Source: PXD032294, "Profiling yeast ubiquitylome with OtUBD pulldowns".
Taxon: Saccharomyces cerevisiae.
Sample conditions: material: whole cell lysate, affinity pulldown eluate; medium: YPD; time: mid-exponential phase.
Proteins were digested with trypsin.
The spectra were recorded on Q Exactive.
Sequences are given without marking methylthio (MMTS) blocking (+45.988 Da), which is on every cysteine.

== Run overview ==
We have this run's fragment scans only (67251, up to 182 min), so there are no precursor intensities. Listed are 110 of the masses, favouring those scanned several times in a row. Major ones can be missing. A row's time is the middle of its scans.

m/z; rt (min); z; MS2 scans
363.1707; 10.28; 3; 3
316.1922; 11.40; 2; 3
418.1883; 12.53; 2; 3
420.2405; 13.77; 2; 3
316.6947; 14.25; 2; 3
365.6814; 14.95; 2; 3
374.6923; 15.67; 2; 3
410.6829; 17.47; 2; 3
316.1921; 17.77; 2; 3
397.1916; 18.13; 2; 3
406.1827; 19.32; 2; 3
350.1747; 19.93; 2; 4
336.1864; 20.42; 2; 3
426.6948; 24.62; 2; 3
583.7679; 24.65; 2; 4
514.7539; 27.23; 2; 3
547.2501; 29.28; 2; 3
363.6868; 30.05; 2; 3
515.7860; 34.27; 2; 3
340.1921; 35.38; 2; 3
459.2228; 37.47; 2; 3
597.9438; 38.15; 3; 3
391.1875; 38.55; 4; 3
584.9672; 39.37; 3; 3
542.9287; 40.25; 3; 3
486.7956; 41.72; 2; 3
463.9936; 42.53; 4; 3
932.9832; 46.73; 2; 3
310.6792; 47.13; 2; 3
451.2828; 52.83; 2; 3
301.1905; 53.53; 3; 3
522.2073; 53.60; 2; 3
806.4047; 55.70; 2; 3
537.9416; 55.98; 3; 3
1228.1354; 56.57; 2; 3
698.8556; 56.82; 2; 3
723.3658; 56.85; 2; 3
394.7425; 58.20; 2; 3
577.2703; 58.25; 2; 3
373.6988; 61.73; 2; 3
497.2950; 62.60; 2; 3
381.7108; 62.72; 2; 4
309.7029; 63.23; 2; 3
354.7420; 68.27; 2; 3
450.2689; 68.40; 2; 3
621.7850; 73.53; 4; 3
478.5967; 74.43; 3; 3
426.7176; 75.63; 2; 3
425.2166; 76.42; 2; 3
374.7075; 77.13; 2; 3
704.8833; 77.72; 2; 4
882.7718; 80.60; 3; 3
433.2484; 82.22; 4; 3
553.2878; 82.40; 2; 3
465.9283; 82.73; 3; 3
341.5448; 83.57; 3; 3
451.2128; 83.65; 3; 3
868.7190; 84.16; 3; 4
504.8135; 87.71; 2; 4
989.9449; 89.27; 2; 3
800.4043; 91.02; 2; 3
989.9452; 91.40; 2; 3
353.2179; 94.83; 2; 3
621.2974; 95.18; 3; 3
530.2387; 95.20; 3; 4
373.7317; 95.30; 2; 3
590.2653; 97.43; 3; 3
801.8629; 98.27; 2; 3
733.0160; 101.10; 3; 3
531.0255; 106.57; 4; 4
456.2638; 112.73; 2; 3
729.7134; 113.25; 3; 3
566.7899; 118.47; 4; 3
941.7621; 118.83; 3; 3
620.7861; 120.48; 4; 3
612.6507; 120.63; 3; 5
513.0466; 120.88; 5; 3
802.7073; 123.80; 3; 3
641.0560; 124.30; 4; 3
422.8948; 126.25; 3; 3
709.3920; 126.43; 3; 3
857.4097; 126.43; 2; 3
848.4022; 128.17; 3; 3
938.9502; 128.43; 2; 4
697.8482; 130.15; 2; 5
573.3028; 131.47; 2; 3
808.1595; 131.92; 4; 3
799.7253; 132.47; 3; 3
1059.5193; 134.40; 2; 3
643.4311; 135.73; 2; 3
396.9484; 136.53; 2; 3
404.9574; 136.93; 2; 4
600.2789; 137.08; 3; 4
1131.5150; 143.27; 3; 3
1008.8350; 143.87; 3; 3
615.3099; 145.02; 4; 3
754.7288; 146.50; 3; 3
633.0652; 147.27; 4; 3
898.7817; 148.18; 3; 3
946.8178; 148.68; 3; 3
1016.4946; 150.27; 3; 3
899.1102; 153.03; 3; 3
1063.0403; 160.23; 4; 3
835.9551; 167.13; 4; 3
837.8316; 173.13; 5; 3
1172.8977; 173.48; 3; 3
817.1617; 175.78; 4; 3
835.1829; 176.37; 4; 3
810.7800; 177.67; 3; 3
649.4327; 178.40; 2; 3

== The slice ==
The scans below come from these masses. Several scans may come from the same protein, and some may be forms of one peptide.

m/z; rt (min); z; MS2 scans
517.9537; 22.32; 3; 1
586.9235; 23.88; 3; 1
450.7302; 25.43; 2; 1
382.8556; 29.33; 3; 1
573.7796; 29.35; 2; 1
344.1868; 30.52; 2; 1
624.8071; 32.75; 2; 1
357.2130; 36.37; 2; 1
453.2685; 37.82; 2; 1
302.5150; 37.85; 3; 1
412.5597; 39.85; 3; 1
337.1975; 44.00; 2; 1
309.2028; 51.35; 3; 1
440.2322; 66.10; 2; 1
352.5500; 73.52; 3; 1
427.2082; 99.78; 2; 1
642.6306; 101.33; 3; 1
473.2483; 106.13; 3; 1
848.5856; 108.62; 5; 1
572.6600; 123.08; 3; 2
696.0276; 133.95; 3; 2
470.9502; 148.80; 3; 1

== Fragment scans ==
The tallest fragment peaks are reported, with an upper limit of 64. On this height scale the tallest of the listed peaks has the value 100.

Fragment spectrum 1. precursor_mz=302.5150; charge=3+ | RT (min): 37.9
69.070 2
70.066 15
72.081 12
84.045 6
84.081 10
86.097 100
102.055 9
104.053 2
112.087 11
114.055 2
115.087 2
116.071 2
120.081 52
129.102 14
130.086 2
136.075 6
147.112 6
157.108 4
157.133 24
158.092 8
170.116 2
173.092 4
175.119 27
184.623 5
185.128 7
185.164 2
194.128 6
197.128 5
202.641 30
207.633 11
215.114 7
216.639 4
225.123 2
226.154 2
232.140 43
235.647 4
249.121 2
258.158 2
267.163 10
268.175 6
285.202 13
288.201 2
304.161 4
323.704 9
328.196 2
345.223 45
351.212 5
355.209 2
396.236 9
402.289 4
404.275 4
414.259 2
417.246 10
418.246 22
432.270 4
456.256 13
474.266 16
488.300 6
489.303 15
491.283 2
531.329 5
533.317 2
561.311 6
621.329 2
Peptide: RKFELGR (0.99)
From: Small ribosomal subunit protein eS8A (RPS8A, P0CX39)
Fragment ions:
* 175.12 = y1
* 232.14 = y2
* 345.22 = y3
* 474.27 = y4
* 621.33 = y5
* 285.20 = b2
* 432.27 = b3
* 216.64 = b3^2
* 561.31 = b4
* 157.11 = y1-H2O
* 158.09 = y1-NH3
* 215.11 = y2-NH3
* 328.20 = y3-NH3
* 456.26 = y4-H2O
* 268.18 = b2-NH3
* 414.26 = b3-H2O
* 207.63 = b3-H2O^2
* 404.28 = a3
* 533.32 = a4
* 84.05 = E-H2O immonium
* 84.08 = K-NH3 immonium
* 86.10 = L/I immonium
* 102.06 = E immonium
* 112.09 = R-NH3 immonium
* 120.08 = F immonium

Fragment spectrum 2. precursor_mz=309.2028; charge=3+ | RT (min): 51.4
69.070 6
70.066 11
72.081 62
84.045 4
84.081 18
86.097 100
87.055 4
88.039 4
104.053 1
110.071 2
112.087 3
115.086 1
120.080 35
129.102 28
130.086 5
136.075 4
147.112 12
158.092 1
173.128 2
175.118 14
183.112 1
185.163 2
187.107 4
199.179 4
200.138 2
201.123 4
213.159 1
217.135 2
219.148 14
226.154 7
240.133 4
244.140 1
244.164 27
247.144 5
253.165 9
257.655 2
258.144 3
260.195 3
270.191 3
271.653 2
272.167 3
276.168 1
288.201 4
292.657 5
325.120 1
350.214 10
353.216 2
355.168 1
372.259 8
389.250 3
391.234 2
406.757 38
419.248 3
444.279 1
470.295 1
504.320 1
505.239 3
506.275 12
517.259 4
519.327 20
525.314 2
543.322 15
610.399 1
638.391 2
Peptide: IIRPSALR (0.99)
From: Ribosome biogenesis protein NSA2 (NSA2, P40078)
Fragment ions:
* 175.12 = y1
* 288.20 = y2
* 543.32 = y5
* 272.17 = y5^2
* 350.21 = y6^2
* 406.76 = y7^2
* 638.39 = b6
* 158.09 = y1-NH3
* 270.19 = y2-H2O
* 525.31 = y5-H2O
* 199.18 = a2
* 610.40 = a6
* 70.07 = P immonium
* 86.10 = L/I immonium
* 112.09 = R-NH3 immonium

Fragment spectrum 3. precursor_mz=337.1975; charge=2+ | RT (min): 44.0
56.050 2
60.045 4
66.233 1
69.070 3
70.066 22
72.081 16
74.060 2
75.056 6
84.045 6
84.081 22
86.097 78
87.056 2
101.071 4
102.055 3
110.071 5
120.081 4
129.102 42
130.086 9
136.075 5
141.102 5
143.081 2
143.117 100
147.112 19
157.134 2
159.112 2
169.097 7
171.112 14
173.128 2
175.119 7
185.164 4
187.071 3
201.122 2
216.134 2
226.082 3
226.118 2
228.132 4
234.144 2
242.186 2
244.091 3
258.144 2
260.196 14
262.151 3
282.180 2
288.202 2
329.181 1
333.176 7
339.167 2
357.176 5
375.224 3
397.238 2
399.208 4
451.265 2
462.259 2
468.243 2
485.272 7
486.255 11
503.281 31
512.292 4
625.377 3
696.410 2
Peptide: GIGLGEK (0.85)
From: GTP cyclohydrolase-2 (RIB1, P38066)
Fragment ions:
* 147.11 = y1
* 333.18 = y3
* 503.28 = y5
* 171.11 = b2
* 228.13 = b3
* 129.10 = y1-H2O
* 130.09 = y1-NH3
* 258.14 = y2-H2O
* 485.27 = y5-H2O
* 486.26 = y5-NH3
* 143.12 = a2
* 187.07 = internal-GE
* 357.18 = internal-GLGE
* 84.05 = E-H2O immonium
* 84.08 = K-NH3 immonium
* 86.10 = L/I immonium
* 102.06 = E immonium

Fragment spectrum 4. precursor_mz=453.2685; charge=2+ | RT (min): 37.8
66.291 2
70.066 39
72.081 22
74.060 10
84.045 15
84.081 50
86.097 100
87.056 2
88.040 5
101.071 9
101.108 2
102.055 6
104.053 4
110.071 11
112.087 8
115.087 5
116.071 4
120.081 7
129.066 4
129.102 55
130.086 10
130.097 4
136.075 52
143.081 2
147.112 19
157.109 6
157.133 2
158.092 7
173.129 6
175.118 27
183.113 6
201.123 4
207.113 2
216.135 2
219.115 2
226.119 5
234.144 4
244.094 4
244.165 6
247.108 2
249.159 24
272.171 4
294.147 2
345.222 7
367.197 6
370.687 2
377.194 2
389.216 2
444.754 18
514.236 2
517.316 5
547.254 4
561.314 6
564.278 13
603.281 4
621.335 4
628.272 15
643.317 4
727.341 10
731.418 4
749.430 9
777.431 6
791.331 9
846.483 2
Same neutral mass as scan 1, in a different charge state and at about the same time. The peaks in common include that scan's b4, y1, y3 and y5.
Peptide: RKFELGR (0.95)
From: Small ribosomal subunit protein eS8A (RPS8A, P0CX39)
Fragment ions:
* 175.12 = y1
* 345.22 = y3
* 621.34 = y5
* 749.43 = y6
* 561.31 = b4
* 731.42 = b6
* 157.11 = y1-H2O
* 158.09 = y1-NH3
* 444.75 = prec-NH3^2
* 84.05 = E-H2O immonium
* 84.08 = K-NH3 immonium
* 86.10 = L/I immonium
* 101.11 = K immonium
* 102.06 = E immonium
* 112.09 = R-NH3 immonium
* 120.08 = F immonium

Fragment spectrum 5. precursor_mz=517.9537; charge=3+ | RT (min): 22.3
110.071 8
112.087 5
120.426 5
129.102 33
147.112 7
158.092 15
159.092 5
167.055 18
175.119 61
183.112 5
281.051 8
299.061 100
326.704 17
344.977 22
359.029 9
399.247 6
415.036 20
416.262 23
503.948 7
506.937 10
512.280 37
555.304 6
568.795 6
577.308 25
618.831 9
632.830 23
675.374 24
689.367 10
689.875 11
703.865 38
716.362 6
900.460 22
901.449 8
Peptide: KNRPRPSGNEGAIR (0.90)
From: Suppressor protein STM1 (STM1, P39015)
Fragment ions:
* 175.12 = y1
* 416.26 = y4
* 900.46 = y9
* 577.31 = y11^2
* 399.25 = b3
* 326.70 = b5^2
* 568.80 = b10^2
* 632.83 = b12^2
* 689.37 = b13^2
* 158.09 = y1-NH3
* 703.87 = y13-NH3^2
* 512.28 = prec-NH3^3
* 112.09 = R-NH3 immonium

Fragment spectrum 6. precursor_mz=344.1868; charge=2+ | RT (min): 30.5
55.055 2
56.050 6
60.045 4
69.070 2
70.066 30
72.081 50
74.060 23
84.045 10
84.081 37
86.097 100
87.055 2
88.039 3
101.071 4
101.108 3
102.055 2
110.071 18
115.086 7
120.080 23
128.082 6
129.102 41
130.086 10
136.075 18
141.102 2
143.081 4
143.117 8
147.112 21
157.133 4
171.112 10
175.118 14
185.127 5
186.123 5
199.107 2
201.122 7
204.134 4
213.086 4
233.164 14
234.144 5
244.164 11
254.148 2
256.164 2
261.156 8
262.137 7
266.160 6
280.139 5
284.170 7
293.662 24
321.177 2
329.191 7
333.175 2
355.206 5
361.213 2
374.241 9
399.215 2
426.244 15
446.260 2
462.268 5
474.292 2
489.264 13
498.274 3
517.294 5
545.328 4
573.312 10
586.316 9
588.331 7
Peptide: TPDLGGK (0.99)
From: Homoisocitrate dehydrogenase, mitochondrial (LYS12, P40495)
Fragment ions:
* 147.11 = y1
* 204.13 = y2
* 261.16 = y3
* 374.24 = y4
* 489.26 = y5
* 586.32 = y6
* 293.66 = y6^2
* 199.11 = b2
* 129.10 = y1-H2O
* 130.09 = y1-NH3
* 186.12 = y2-H2O
* 74.06 = a1
* 171.11 = a2
* 70.07 = P immonium
* 84.08 = K-NH3 immonium
* 86.10 = L/I immonium
* 88.04 = D immonium
* 101.11 = K immonium

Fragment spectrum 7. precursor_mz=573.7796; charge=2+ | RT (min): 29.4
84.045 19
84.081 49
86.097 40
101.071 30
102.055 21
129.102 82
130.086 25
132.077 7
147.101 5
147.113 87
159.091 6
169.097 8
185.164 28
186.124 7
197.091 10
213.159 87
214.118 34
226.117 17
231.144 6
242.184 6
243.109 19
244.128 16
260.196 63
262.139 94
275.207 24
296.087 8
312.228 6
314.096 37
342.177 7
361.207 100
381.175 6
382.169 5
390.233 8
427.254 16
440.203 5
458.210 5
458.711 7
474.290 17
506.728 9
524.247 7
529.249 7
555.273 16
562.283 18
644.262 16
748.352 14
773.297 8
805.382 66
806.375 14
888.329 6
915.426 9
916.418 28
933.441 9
Peptide: VNQGWGDDKK (0.99)
From: Suppressor protein STM1 (STM1, P39015)
Fragment ions:
* 147.11 = y1
* 275.21 = y2
* 390.23 = y3
* 562.28 = y5
* 805.38 = y7
* 933.44 = y8
* 524.25 = y9^2
* 214.12 = b2
* 342.18 = b3
* 129.10 = y1-H2O
* 130.09 = y1-NH3
* 915.43 = y8-H2O
* 916.42 = y8-NH3
* 458.71 = y8-NH3^2
* 197.09 = b2-NH3
* 382.17 = b4-NH3
* 186.12 = a2
* 84.05 = Q-NH3 immonium
* 84.08 = K-NH3 immonium
* 101.07 = Q immonium
* 159.09 = W immonium

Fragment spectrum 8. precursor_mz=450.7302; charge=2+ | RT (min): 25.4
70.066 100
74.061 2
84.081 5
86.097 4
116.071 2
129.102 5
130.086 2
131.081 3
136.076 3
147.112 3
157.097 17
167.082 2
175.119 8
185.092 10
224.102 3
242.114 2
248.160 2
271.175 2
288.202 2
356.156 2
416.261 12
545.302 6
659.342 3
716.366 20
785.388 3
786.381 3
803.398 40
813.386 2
Peptide: PSGNEGAIR (0.99)
From: Suppressor protein STM1 (STM1, P39015)
Fragment ions:
* 175.12 = y1
* 288.20 = y2
* 416.26 = y4
* 545.30 = y5
* 659.34 = y6
* 716.37 = y7
* 803.40 = y8
* 185.09 = b2
* 242.11 = b3
* 356.16 = b4
* 271.18 = y2-NH3
* 785.39 = y8-H2O
* 167.08 = b2-H2O
* 224.10 = b3-H2O
* 157.10 = a2
* 70.07 = P immonium
* 86.10 = L/I immonium

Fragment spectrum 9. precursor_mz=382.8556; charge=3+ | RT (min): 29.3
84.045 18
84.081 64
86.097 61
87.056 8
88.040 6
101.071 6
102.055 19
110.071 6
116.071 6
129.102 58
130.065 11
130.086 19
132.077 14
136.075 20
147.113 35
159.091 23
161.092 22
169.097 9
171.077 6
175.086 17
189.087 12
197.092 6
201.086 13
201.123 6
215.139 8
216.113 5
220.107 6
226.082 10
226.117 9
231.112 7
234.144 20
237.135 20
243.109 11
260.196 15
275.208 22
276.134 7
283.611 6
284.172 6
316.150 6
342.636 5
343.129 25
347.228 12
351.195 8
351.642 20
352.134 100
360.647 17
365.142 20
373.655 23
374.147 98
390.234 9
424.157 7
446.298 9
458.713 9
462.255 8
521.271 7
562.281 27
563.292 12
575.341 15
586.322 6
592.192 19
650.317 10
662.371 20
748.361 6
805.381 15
Same neutral mass as scan 7, in a different charge state and at about the same time. The peaks in common include that scan's y1, y2, y3, y5 and y7.
Peptide: VNQGWGDDKK (0.99)
From: Suppressor protein STM1 (STM1, P39015)
Fragment ions:
* 147.11 = y1
* 275.21 = y2
* 390.23 = y3
* 562.28 = y5
* 748.36 = y6
* 805.38 = y7
* 129.10 = y1-H2O
* 130.09 = y1-NH3
* 458.71 = y8-NH3^2
* 197.09 = b2-NH3
* 84.05 = Q-NH3 immonium
* 84.08 = K-NH3 immonium
* 87.06 = N immonium
* 88.04 = D immonium
* 101.07 = Q immonium
* 159.09 = W immonium

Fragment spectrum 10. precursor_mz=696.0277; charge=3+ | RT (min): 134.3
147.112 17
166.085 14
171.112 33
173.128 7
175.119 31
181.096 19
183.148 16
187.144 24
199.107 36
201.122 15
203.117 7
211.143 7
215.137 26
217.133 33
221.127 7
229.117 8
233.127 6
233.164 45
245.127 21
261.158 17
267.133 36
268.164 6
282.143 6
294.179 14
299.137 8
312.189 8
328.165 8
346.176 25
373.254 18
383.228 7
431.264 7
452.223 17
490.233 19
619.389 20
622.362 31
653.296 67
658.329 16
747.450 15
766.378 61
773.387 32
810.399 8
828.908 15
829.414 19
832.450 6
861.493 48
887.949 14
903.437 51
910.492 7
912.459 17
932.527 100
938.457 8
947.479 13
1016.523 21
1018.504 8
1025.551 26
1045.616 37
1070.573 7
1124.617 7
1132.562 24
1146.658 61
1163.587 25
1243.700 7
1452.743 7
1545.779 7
Peptide: IPTTQGPDIFLHLYSNNR (0.99)
From: GTP cyclohydrolase-2 (RIB1, P38066)
Fragment ions:
* 175.12 = y1
* 490.23 = y4
* 653.30 = y5
* 766.38 = y6
* 903.44 = y7
* 452.22 = y7^2
* 1016.52 = y8
* 1163.59 = y9
* 1545.78 = y13
* 773.39 = y13^2
* 887.95 = y15^2
* 938.46 = y16^2
* 658.33 = y17^3
* 211.14 = b2
* 312.19 = b3
* 810.40 = b8
* 828.91 = y14-NH3^2
* 294.18 = b3-H2O
* 947.48 = b17-H2O^2
* 183.15 = a2
* 829.41 = y14-NH3^2 isotope

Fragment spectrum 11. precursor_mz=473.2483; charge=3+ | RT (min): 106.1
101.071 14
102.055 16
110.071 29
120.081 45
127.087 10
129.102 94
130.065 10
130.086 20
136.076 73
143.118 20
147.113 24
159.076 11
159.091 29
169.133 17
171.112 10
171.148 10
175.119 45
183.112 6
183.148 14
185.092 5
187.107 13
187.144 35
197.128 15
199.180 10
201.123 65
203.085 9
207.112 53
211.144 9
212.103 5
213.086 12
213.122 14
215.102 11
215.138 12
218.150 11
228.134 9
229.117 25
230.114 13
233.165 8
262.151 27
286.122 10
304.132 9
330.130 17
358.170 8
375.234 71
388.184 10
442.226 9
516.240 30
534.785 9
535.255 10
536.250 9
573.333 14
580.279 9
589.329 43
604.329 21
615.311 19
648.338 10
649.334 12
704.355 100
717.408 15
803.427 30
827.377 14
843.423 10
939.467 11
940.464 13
Peptide: ASTQQVVDDVLSR (0.99)
From: Homoisocitrate dehydrogenase, mitochondrial (LYS12, P40495)
Fragment ions:
* 175.12 = y1
* 262.15 = y2
* 375.23 = y3
* 589.33 = y5
* 704.36 = y6
* 803.43 = y7
* 159.08 = b2
* 388.18 = b4
* 516.24 = b5
* 615.31 = b6
* 330.13 = internal-VDD
* 358.17 = internal-TQQ
* 442.23 = internal-QVVD
* 101.07 = Q immonium

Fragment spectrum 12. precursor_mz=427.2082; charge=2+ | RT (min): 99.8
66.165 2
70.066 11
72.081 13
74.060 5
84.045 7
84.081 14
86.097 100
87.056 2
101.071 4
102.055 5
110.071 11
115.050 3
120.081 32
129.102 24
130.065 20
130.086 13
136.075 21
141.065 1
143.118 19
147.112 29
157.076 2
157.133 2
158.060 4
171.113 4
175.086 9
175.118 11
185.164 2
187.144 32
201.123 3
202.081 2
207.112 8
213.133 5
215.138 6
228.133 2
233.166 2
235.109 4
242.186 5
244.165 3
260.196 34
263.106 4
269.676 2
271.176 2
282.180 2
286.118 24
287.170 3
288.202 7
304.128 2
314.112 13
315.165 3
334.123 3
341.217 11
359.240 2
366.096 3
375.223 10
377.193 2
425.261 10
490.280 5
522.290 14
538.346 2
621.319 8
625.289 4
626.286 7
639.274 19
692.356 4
Peptide: TLCLAMR (0.95)
From: Phospholipid-transporting ATPase DRS2 (DRS2, P39524)
Fragment ions:
* 175.12 = y1
* 377.19 = y3
* 490.28 = y4
* 639.27 = y5
* 215.14 = b2
* 74.06 = a1
* 187.14 = a2
* 334.12 = internal-CLA
* 86.10 = L/I immonium

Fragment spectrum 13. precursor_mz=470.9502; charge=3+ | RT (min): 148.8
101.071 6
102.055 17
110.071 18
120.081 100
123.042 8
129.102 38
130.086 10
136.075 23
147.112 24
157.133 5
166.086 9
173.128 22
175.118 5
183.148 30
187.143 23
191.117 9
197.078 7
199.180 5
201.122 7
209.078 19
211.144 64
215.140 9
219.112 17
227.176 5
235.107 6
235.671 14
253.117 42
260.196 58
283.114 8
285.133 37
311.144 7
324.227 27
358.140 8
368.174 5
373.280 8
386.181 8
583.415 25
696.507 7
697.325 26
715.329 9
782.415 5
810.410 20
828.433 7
Peptide: FHTIESLLPLIK (0.99)
From: Recyclin-1 (RCY1, P39531)
Fragment ions:
* 147.11 = y1
* 260.20 = y2
* 373.28 = y3
* 187.14 = y3^2
* 235.67 = y4^2
* 583.42 = y5
* 285.13 = b2
* 386.18 = b3
* 129.10 = y1-H2O
* 130.09 = y1-NH3
* 368.17 = b3-H2O
* 697.33 = b6-H2O
* 810.41 = b7-H2O
* 173.13 = internal-SL-CO
* 183.15 = internal-LP-CO
* 199.18 = internal-LL-CO
* 201.12 = internal-SL
* 211.14 = internal-LP
* 215.14 = internal-TI
* 227.18 = internal-LL
* 324.23 = internal-LLP
* 102.06 = E immonium
* 110.07 = H immonium
* 120.08 = F immonium

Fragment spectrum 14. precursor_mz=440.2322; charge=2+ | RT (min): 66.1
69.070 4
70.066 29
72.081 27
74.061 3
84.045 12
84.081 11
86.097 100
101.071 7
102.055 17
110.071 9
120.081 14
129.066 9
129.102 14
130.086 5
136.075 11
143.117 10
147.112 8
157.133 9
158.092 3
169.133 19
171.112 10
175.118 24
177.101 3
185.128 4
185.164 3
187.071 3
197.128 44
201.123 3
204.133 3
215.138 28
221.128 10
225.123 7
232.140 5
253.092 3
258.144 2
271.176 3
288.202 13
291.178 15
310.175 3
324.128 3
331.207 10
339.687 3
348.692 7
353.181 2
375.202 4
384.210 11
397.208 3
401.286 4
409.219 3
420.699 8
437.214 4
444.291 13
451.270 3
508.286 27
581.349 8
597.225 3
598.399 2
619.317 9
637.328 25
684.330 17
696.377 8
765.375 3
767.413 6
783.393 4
Peptide: EIEGYLR (0.99)
From: GTP cyclohydrolase-2 (RIB1, P38066)
Fragment ions:
* 175.12 = y1
* 288.20 = y2
* 451.27 = y3
* 508.29 = y4
* 637.33 = y5
* 158.09 = y1-NH3
* 271.18 = y2-NH3
* 619.32 = y5-H2O
* 225.12 = b2-H2O
* 102.06 = a1
* 215.14 = a2
* 84.05 = E-H2O immonium
* 86.10 = L/I immonium
* 136.08 = Y immonium

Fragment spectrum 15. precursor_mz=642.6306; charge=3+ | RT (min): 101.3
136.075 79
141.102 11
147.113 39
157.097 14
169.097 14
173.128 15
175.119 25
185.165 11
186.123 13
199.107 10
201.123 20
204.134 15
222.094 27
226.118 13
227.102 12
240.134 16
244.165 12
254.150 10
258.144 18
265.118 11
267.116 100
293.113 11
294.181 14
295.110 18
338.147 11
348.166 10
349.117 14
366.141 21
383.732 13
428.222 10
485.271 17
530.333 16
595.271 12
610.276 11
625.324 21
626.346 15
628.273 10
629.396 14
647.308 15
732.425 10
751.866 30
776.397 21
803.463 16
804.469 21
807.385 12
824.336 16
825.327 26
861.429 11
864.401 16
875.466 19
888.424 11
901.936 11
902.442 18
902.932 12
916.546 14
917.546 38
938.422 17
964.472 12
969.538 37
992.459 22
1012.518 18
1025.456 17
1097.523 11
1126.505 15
Peptide: MYEPETYHVIQEMQK (0.90)
From: Phospholipid-transporting ATPase DRS2 (DRS2, P39524)
Fragment ions:
* 147.11 = y1
* 776.40 = y6
* 875.47 = y7
* 1012.52 = y8
* 751.87 = y12^2
* 295.11 = b2
* 258.14 = y2-NH3
* 807.39 = y13-H2O^2
* 267.12 = a2
* 628.27 = internal-PETYH
* 136.08 = Y immonium

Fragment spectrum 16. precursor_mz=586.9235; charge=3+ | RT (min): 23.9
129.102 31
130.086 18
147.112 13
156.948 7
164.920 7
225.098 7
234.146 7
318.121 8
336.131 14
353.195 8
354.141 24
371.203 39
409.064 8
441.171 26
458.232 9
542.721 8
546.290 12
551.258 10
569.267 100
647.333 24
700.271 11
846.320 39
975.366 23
Peptide: DQDRESDEHTADNVK (0.90)
From: Iron transporter FTH1 (FTH1, P38310)
Fragment ions:
* 147.11 = y1
* 546.29 = y5
* 647.33 = y6
* 846.32 = b7
* 975.37 = b8
* 700.27 = b12^2
* 129.10 = y1-H2O
* 130.09 = y1-NH3

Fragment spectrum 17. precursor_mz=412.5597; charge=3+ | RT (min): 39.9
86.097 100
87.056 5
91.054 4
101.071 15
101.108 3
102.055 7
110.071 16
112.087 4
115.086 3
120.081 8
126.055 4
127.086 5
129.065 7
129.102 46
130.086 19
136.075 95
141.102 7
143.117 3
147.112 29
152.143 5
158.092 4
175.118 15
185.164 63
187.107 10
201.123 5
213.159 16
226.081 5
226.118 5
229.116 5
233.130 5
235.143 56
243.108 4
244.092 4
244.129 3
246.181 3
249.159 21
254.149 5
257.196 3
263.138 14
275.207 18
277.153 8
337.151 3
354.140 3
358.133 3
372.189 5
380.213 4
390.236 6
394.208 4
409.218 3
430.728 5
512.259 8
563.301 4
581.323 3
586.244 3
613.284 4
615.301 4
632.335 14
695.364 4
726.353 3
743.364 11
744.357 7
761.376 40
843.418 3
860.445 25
Peptide: VLYVENQDKK (0.99)
From: ATP-dependent RNA helicase DED1 (DED1, P06634)
Fragment ions:
* 147.11 = y1
* 275.21 = y2
* 390.24 = y3
* 632.34 = y5
* 761.38 = y6
* 860.45 = y7
* 430.73 = y7^2
* 512.26 = y8^2
* 213.16 = b2
* 129.10 = y1-H2O
* 130.09 = y1-NH3
* 257.20 = y2-H2O
* 187.11 = y3-NH3^2
* 743.36 = y6-H2O
* 744.36 = y6-NH3
* 372.19 = y6-H2O^2
* 843.42 = y7-NH3
* 185.16 = a2
* 201.12 = internal-VE-CO
* 226.08 = internal-EN-H2O
* 229.12 = internal-VE
* 235.14 = internal-YV-CO
* 243.11 = internal-NQ
* 244.09 = internal-EN
* 244.13 = internal-DK
* 249.16 = internal-LY-CO
* 263.14 = internal-YV
* 277.15 = internal-LY
* 358.13 = internal-NQD
* 86.10 = L/I immonium
* 87.06 = N immonium
* 101.07 = Q immonium
* 101.11 = K immonium
* 102.06 = E immonium
* 136.08 = Y immonium

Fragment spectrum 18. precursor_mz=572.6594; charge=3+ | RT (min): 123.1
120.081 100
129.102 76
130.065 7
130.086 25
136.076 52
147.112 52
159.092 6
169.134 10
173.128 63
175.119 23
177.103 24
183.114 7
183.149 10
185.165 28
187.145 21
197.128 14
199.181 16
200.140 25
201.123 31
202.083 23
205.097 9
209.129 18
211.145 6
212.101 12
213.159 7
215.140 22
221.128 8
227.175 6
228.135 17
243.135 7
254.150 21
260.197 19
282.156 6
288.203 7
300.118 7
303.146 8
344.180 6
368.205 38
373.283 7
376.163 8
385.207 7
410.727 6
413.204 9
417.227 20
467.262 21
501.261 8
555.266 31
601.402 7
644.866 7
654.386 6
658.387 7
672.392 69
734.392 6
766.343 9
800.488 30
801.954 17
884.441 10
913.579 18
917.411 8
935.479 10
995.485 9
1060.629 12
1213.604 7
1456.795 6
Peptide: ISNLNNFIKPSDIIK (0.99)
From: Sister chromatid cohesion protein PDS5 (PDS5, Q04264)
Fragment ions:
* 147.11 = y1
* 260.20 = y2
* 373.28 = y3
* 187.15 = y3^2
* 672.39 = y6
* 800.49 = y7
* 913.58 = y8
* 1060.63 = y9
* 644.87 = y11^2
* 801.95 = y14^2
* 201.12 = b2
* 1456.80 = b13
* 129.10 = y1-H2O
* 130.09 = y1-NH3
* 654.39 = y6-H2O
* 183.11 = b2-H2O
* 173.13 = a2
* 199.18 = internal-II-CO
* 200.14 = internal-NL-CO
* 202.08 = internal-SN
* 227.18 = internal-II
* 228.14 = internal-NL
* 300.12 = internal-PSD
* 376.16 = internal-NNF
* 413.20 = internal-PSDI
* 120.08 = F immonium

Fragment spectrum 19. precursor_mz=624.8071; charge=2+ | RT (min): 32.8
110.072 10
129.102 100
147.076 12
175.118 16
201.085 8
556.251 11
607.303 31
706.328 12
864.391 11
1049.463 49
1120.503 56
Peptide: KAGGASAGGWGSSR (0.90)
From: ATP-dependent RNA helicase DED1 (DED1, P06634)
Fragment ions:
* 175.12 = y1
* 706.33 = y7
* 864.39 = y9
* 1049.46 = y12
* 1120.50 = y13

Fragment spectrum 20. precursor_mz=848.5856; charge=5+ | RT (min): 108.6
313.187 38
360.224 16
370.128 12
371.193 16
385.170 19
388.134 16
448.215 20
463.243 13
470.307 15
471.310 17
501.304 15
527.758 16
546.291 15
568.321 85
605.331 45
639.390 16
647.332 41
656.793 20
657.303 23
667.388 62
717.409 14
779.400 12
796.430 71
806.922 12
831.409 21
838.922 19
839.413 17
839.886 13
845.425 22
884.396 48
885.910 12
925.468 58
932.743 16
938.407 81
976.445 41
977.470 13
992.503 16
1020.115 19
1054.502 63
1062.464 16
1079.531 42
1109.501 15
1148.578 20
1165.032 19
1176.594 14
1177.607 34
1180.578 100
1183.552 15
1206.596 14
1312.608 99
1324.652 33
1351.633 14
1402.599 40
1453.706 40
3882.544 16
Peptide: SRPLNVEEEEEIYEYSNELRDQDRESDEHTADNVK via the M+1 peak (0.75) or SRPLNVEEEEEIYEYSN[+0.9840]ELRDQDRESDEHTADNVK (0.10)
From: Iron transporter FTH1 (FTH1, P38310)
Fragment ions for the first candidate:
* 360.22 = y3
* 546.29 = y5
* 647.33 = y6
* 938.41 = y23^3
* 568.32 = b5
* 667.39 = b6
* 796.43 = b7
* 925.47 = b8
* 463.24 = b8^2
* 1054.50 = b9
* 527.76 = b9^2
* 1183.55 = b10
* 1312.61 = b11
* 656.79 = b11^2
* 448.22 = y8-H2O^2
* 779.40 = b7-NH3
* 639.39 = a6
* 388.13 = internal-EEE

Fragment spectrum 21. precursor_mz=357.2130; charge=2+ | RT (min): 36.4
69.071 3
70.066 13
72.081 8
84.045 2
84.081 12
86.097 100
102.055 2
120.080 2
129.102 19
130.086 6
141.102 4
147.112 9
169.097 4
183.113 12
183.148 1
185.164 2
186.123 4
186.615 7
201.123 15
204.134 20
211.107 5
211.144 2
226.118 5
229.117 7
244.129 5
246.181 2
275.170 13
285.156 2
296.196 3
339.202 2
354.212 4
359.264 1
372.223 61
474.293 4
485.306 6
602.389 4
Peptide: EVIPAGK (0.99)
From: Homoisocitrate dehydrogenase, mitochondrial (LYS12, P40495)
Fragment ions:
* 147.11 = y1
* 204.13 = y2
* 275.17 = y3
* 372.22 = y4
* 186.62 = y4^2
* 485.31 = y5
* 229.12 = b2
* 129.10 = y1-H2O
* 130.09 = y1-NH3
* 186.12 = y2-H2O
* 354.21 = y4-H2O
* 211.11 = b2-H2O
* 102.06 = a1
* 201.12 = a2
* 141.10 = internal-PA-CO
* 169.10 = internal-PA
* 183.15 = internal-IP-CO
* 211.14 = internal-IP
* 226.12 = internal-PAG
* 339.20 = internal-IPAG
* 70.07 = P immonium
* 72.08 = V immonium
* 84.05 = E-H2O immonium
* 84.08 = K-NH3 immonium
* 86.10 = L/I immonium

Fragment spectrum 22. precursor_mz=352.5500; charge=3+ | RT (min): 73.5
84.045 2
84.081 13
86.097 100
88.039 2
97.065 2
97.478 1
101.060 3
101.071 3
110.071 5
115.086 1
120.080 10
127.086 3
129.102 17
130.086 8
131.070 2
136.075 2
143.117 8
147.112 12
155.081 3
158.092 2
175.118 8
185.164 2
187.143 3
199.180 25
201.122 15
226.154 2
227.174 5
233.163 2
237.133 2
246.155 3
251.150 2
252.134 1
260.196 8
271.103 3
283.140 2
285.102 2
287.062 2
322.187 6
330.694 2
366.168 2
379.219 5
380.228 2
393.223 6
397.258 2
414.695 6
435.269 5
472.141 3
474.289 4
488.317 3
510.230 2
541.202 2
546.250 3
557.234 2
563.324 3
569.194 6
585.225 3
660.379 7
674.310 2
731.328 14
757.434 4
Peptide: AVKPPGLFAR (0.99)
From: Phospholipid-transporting ATPase DRS2 (DRS2, P39524)
Fragment ions:
* 175.12 = y1
* 246.16 = y2
* 393.22 = y3
* 563.32 = y5
* 660.38 = y6
* 330.69 = y6^2
* 757.43 = y7
* 379.22 = y7^2
* 158.09 = y1-NH3
* 143.12 = a2
* 127.09 = internal-PG-CO
* 155.08 = internal-PG
* 226.15 = internal-KP
* 252.13 = internal-PPG
* 380.23 = internal-KPPG
* 84.08 = K-NH3 immonium
* 86.10 = L/I immonium
* 120.08 = F immonium

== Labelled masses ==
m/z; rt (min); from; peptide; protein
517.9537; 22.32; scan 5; KNRPRPSGNEGAIR; STM1
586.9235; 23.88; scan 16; DQDRESDEHTADNVK; FTH1
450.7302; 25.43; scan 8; PSGNEGAIR; STM1
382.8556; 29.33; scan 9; VNQGWGDDKK; STM1
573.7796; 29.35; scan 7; VNQGWGDDKK; STM1
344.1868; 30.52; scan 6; TPDLGGK; LYS12
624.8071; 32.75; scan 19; KAGGASAGGWGSSR; DED1
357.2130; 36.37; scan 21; EVIPAGK; LYS12
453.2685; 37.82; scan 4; RKFELGR; RPS8A
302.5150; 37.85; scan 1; RKFELGR; RPS8A
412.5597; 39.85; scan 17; VLYVENQDKK; DED1
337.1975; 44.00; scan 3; GIGLGEK; RIB1
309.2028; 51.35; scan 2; IIRPSALR; NSA2
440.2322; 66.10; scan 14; EIEGYLR; RIB1
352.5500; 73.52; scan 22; AVKPPGLFAR; DRS2
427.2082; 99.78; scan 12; TLCLAMR; DRS2
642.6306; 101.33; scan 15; MYEPETYHVIQEMQK; DRS2
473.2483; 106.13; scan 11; ASTQQVVDDVLSR; LYS12
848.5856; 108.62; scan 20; SRPLNVEEEEEIYEYSNELRDQDRESDEHTADNVK via the M+1 peak (uncertain); FTH1
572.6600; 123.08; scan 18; ISNLNNFIKPSDIIK; PDS5
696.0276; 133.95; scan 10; IPTTQGPDIFLHLYSNNR; RIB1
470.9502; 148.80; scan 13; FHTIESLLPLIK; RCY1

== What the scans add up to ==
- Scans 3, 10 and 14: 3 peptides of GTP cyclohydrolase-2 (RIB1, P38066). These scans cover residues 42-59, 200-206 and 293-299 of its 345 residues.
- Scans 5, 7, 8 and 9: 3 peptides of Suppressor protein STM1 (STM1, P39015). These scans cover residues 49-62 and 106-115 of its 273 residues.
- Scans 6, 11 and 21: 3 peptides of Homoisocitrate dehydrogenase, mitochondrial (LYS12, P40495). These scans cover residues 37-43 and 351-370 of its 371 residues.
- Scans 12, 15 and 22: 3 peptides of Phospholipid-transporting ATPase DRS2 (DRS2, P39524). These scans cover residues 105-114, 756-762 and 1229-1243 of its 1355 residues.
- Scans 16 and 20: 2 peptides of Iron transporter FTH1 (FTH1, P38310). These scans cover residues 91-125 of its 465 residues.
- Scans 17 and 19: 2 peptides of ATP-dependent RNA helicase DED1 (DED1, P06634). These scans cover residues 378-387 and 558-571 of its 604 residues.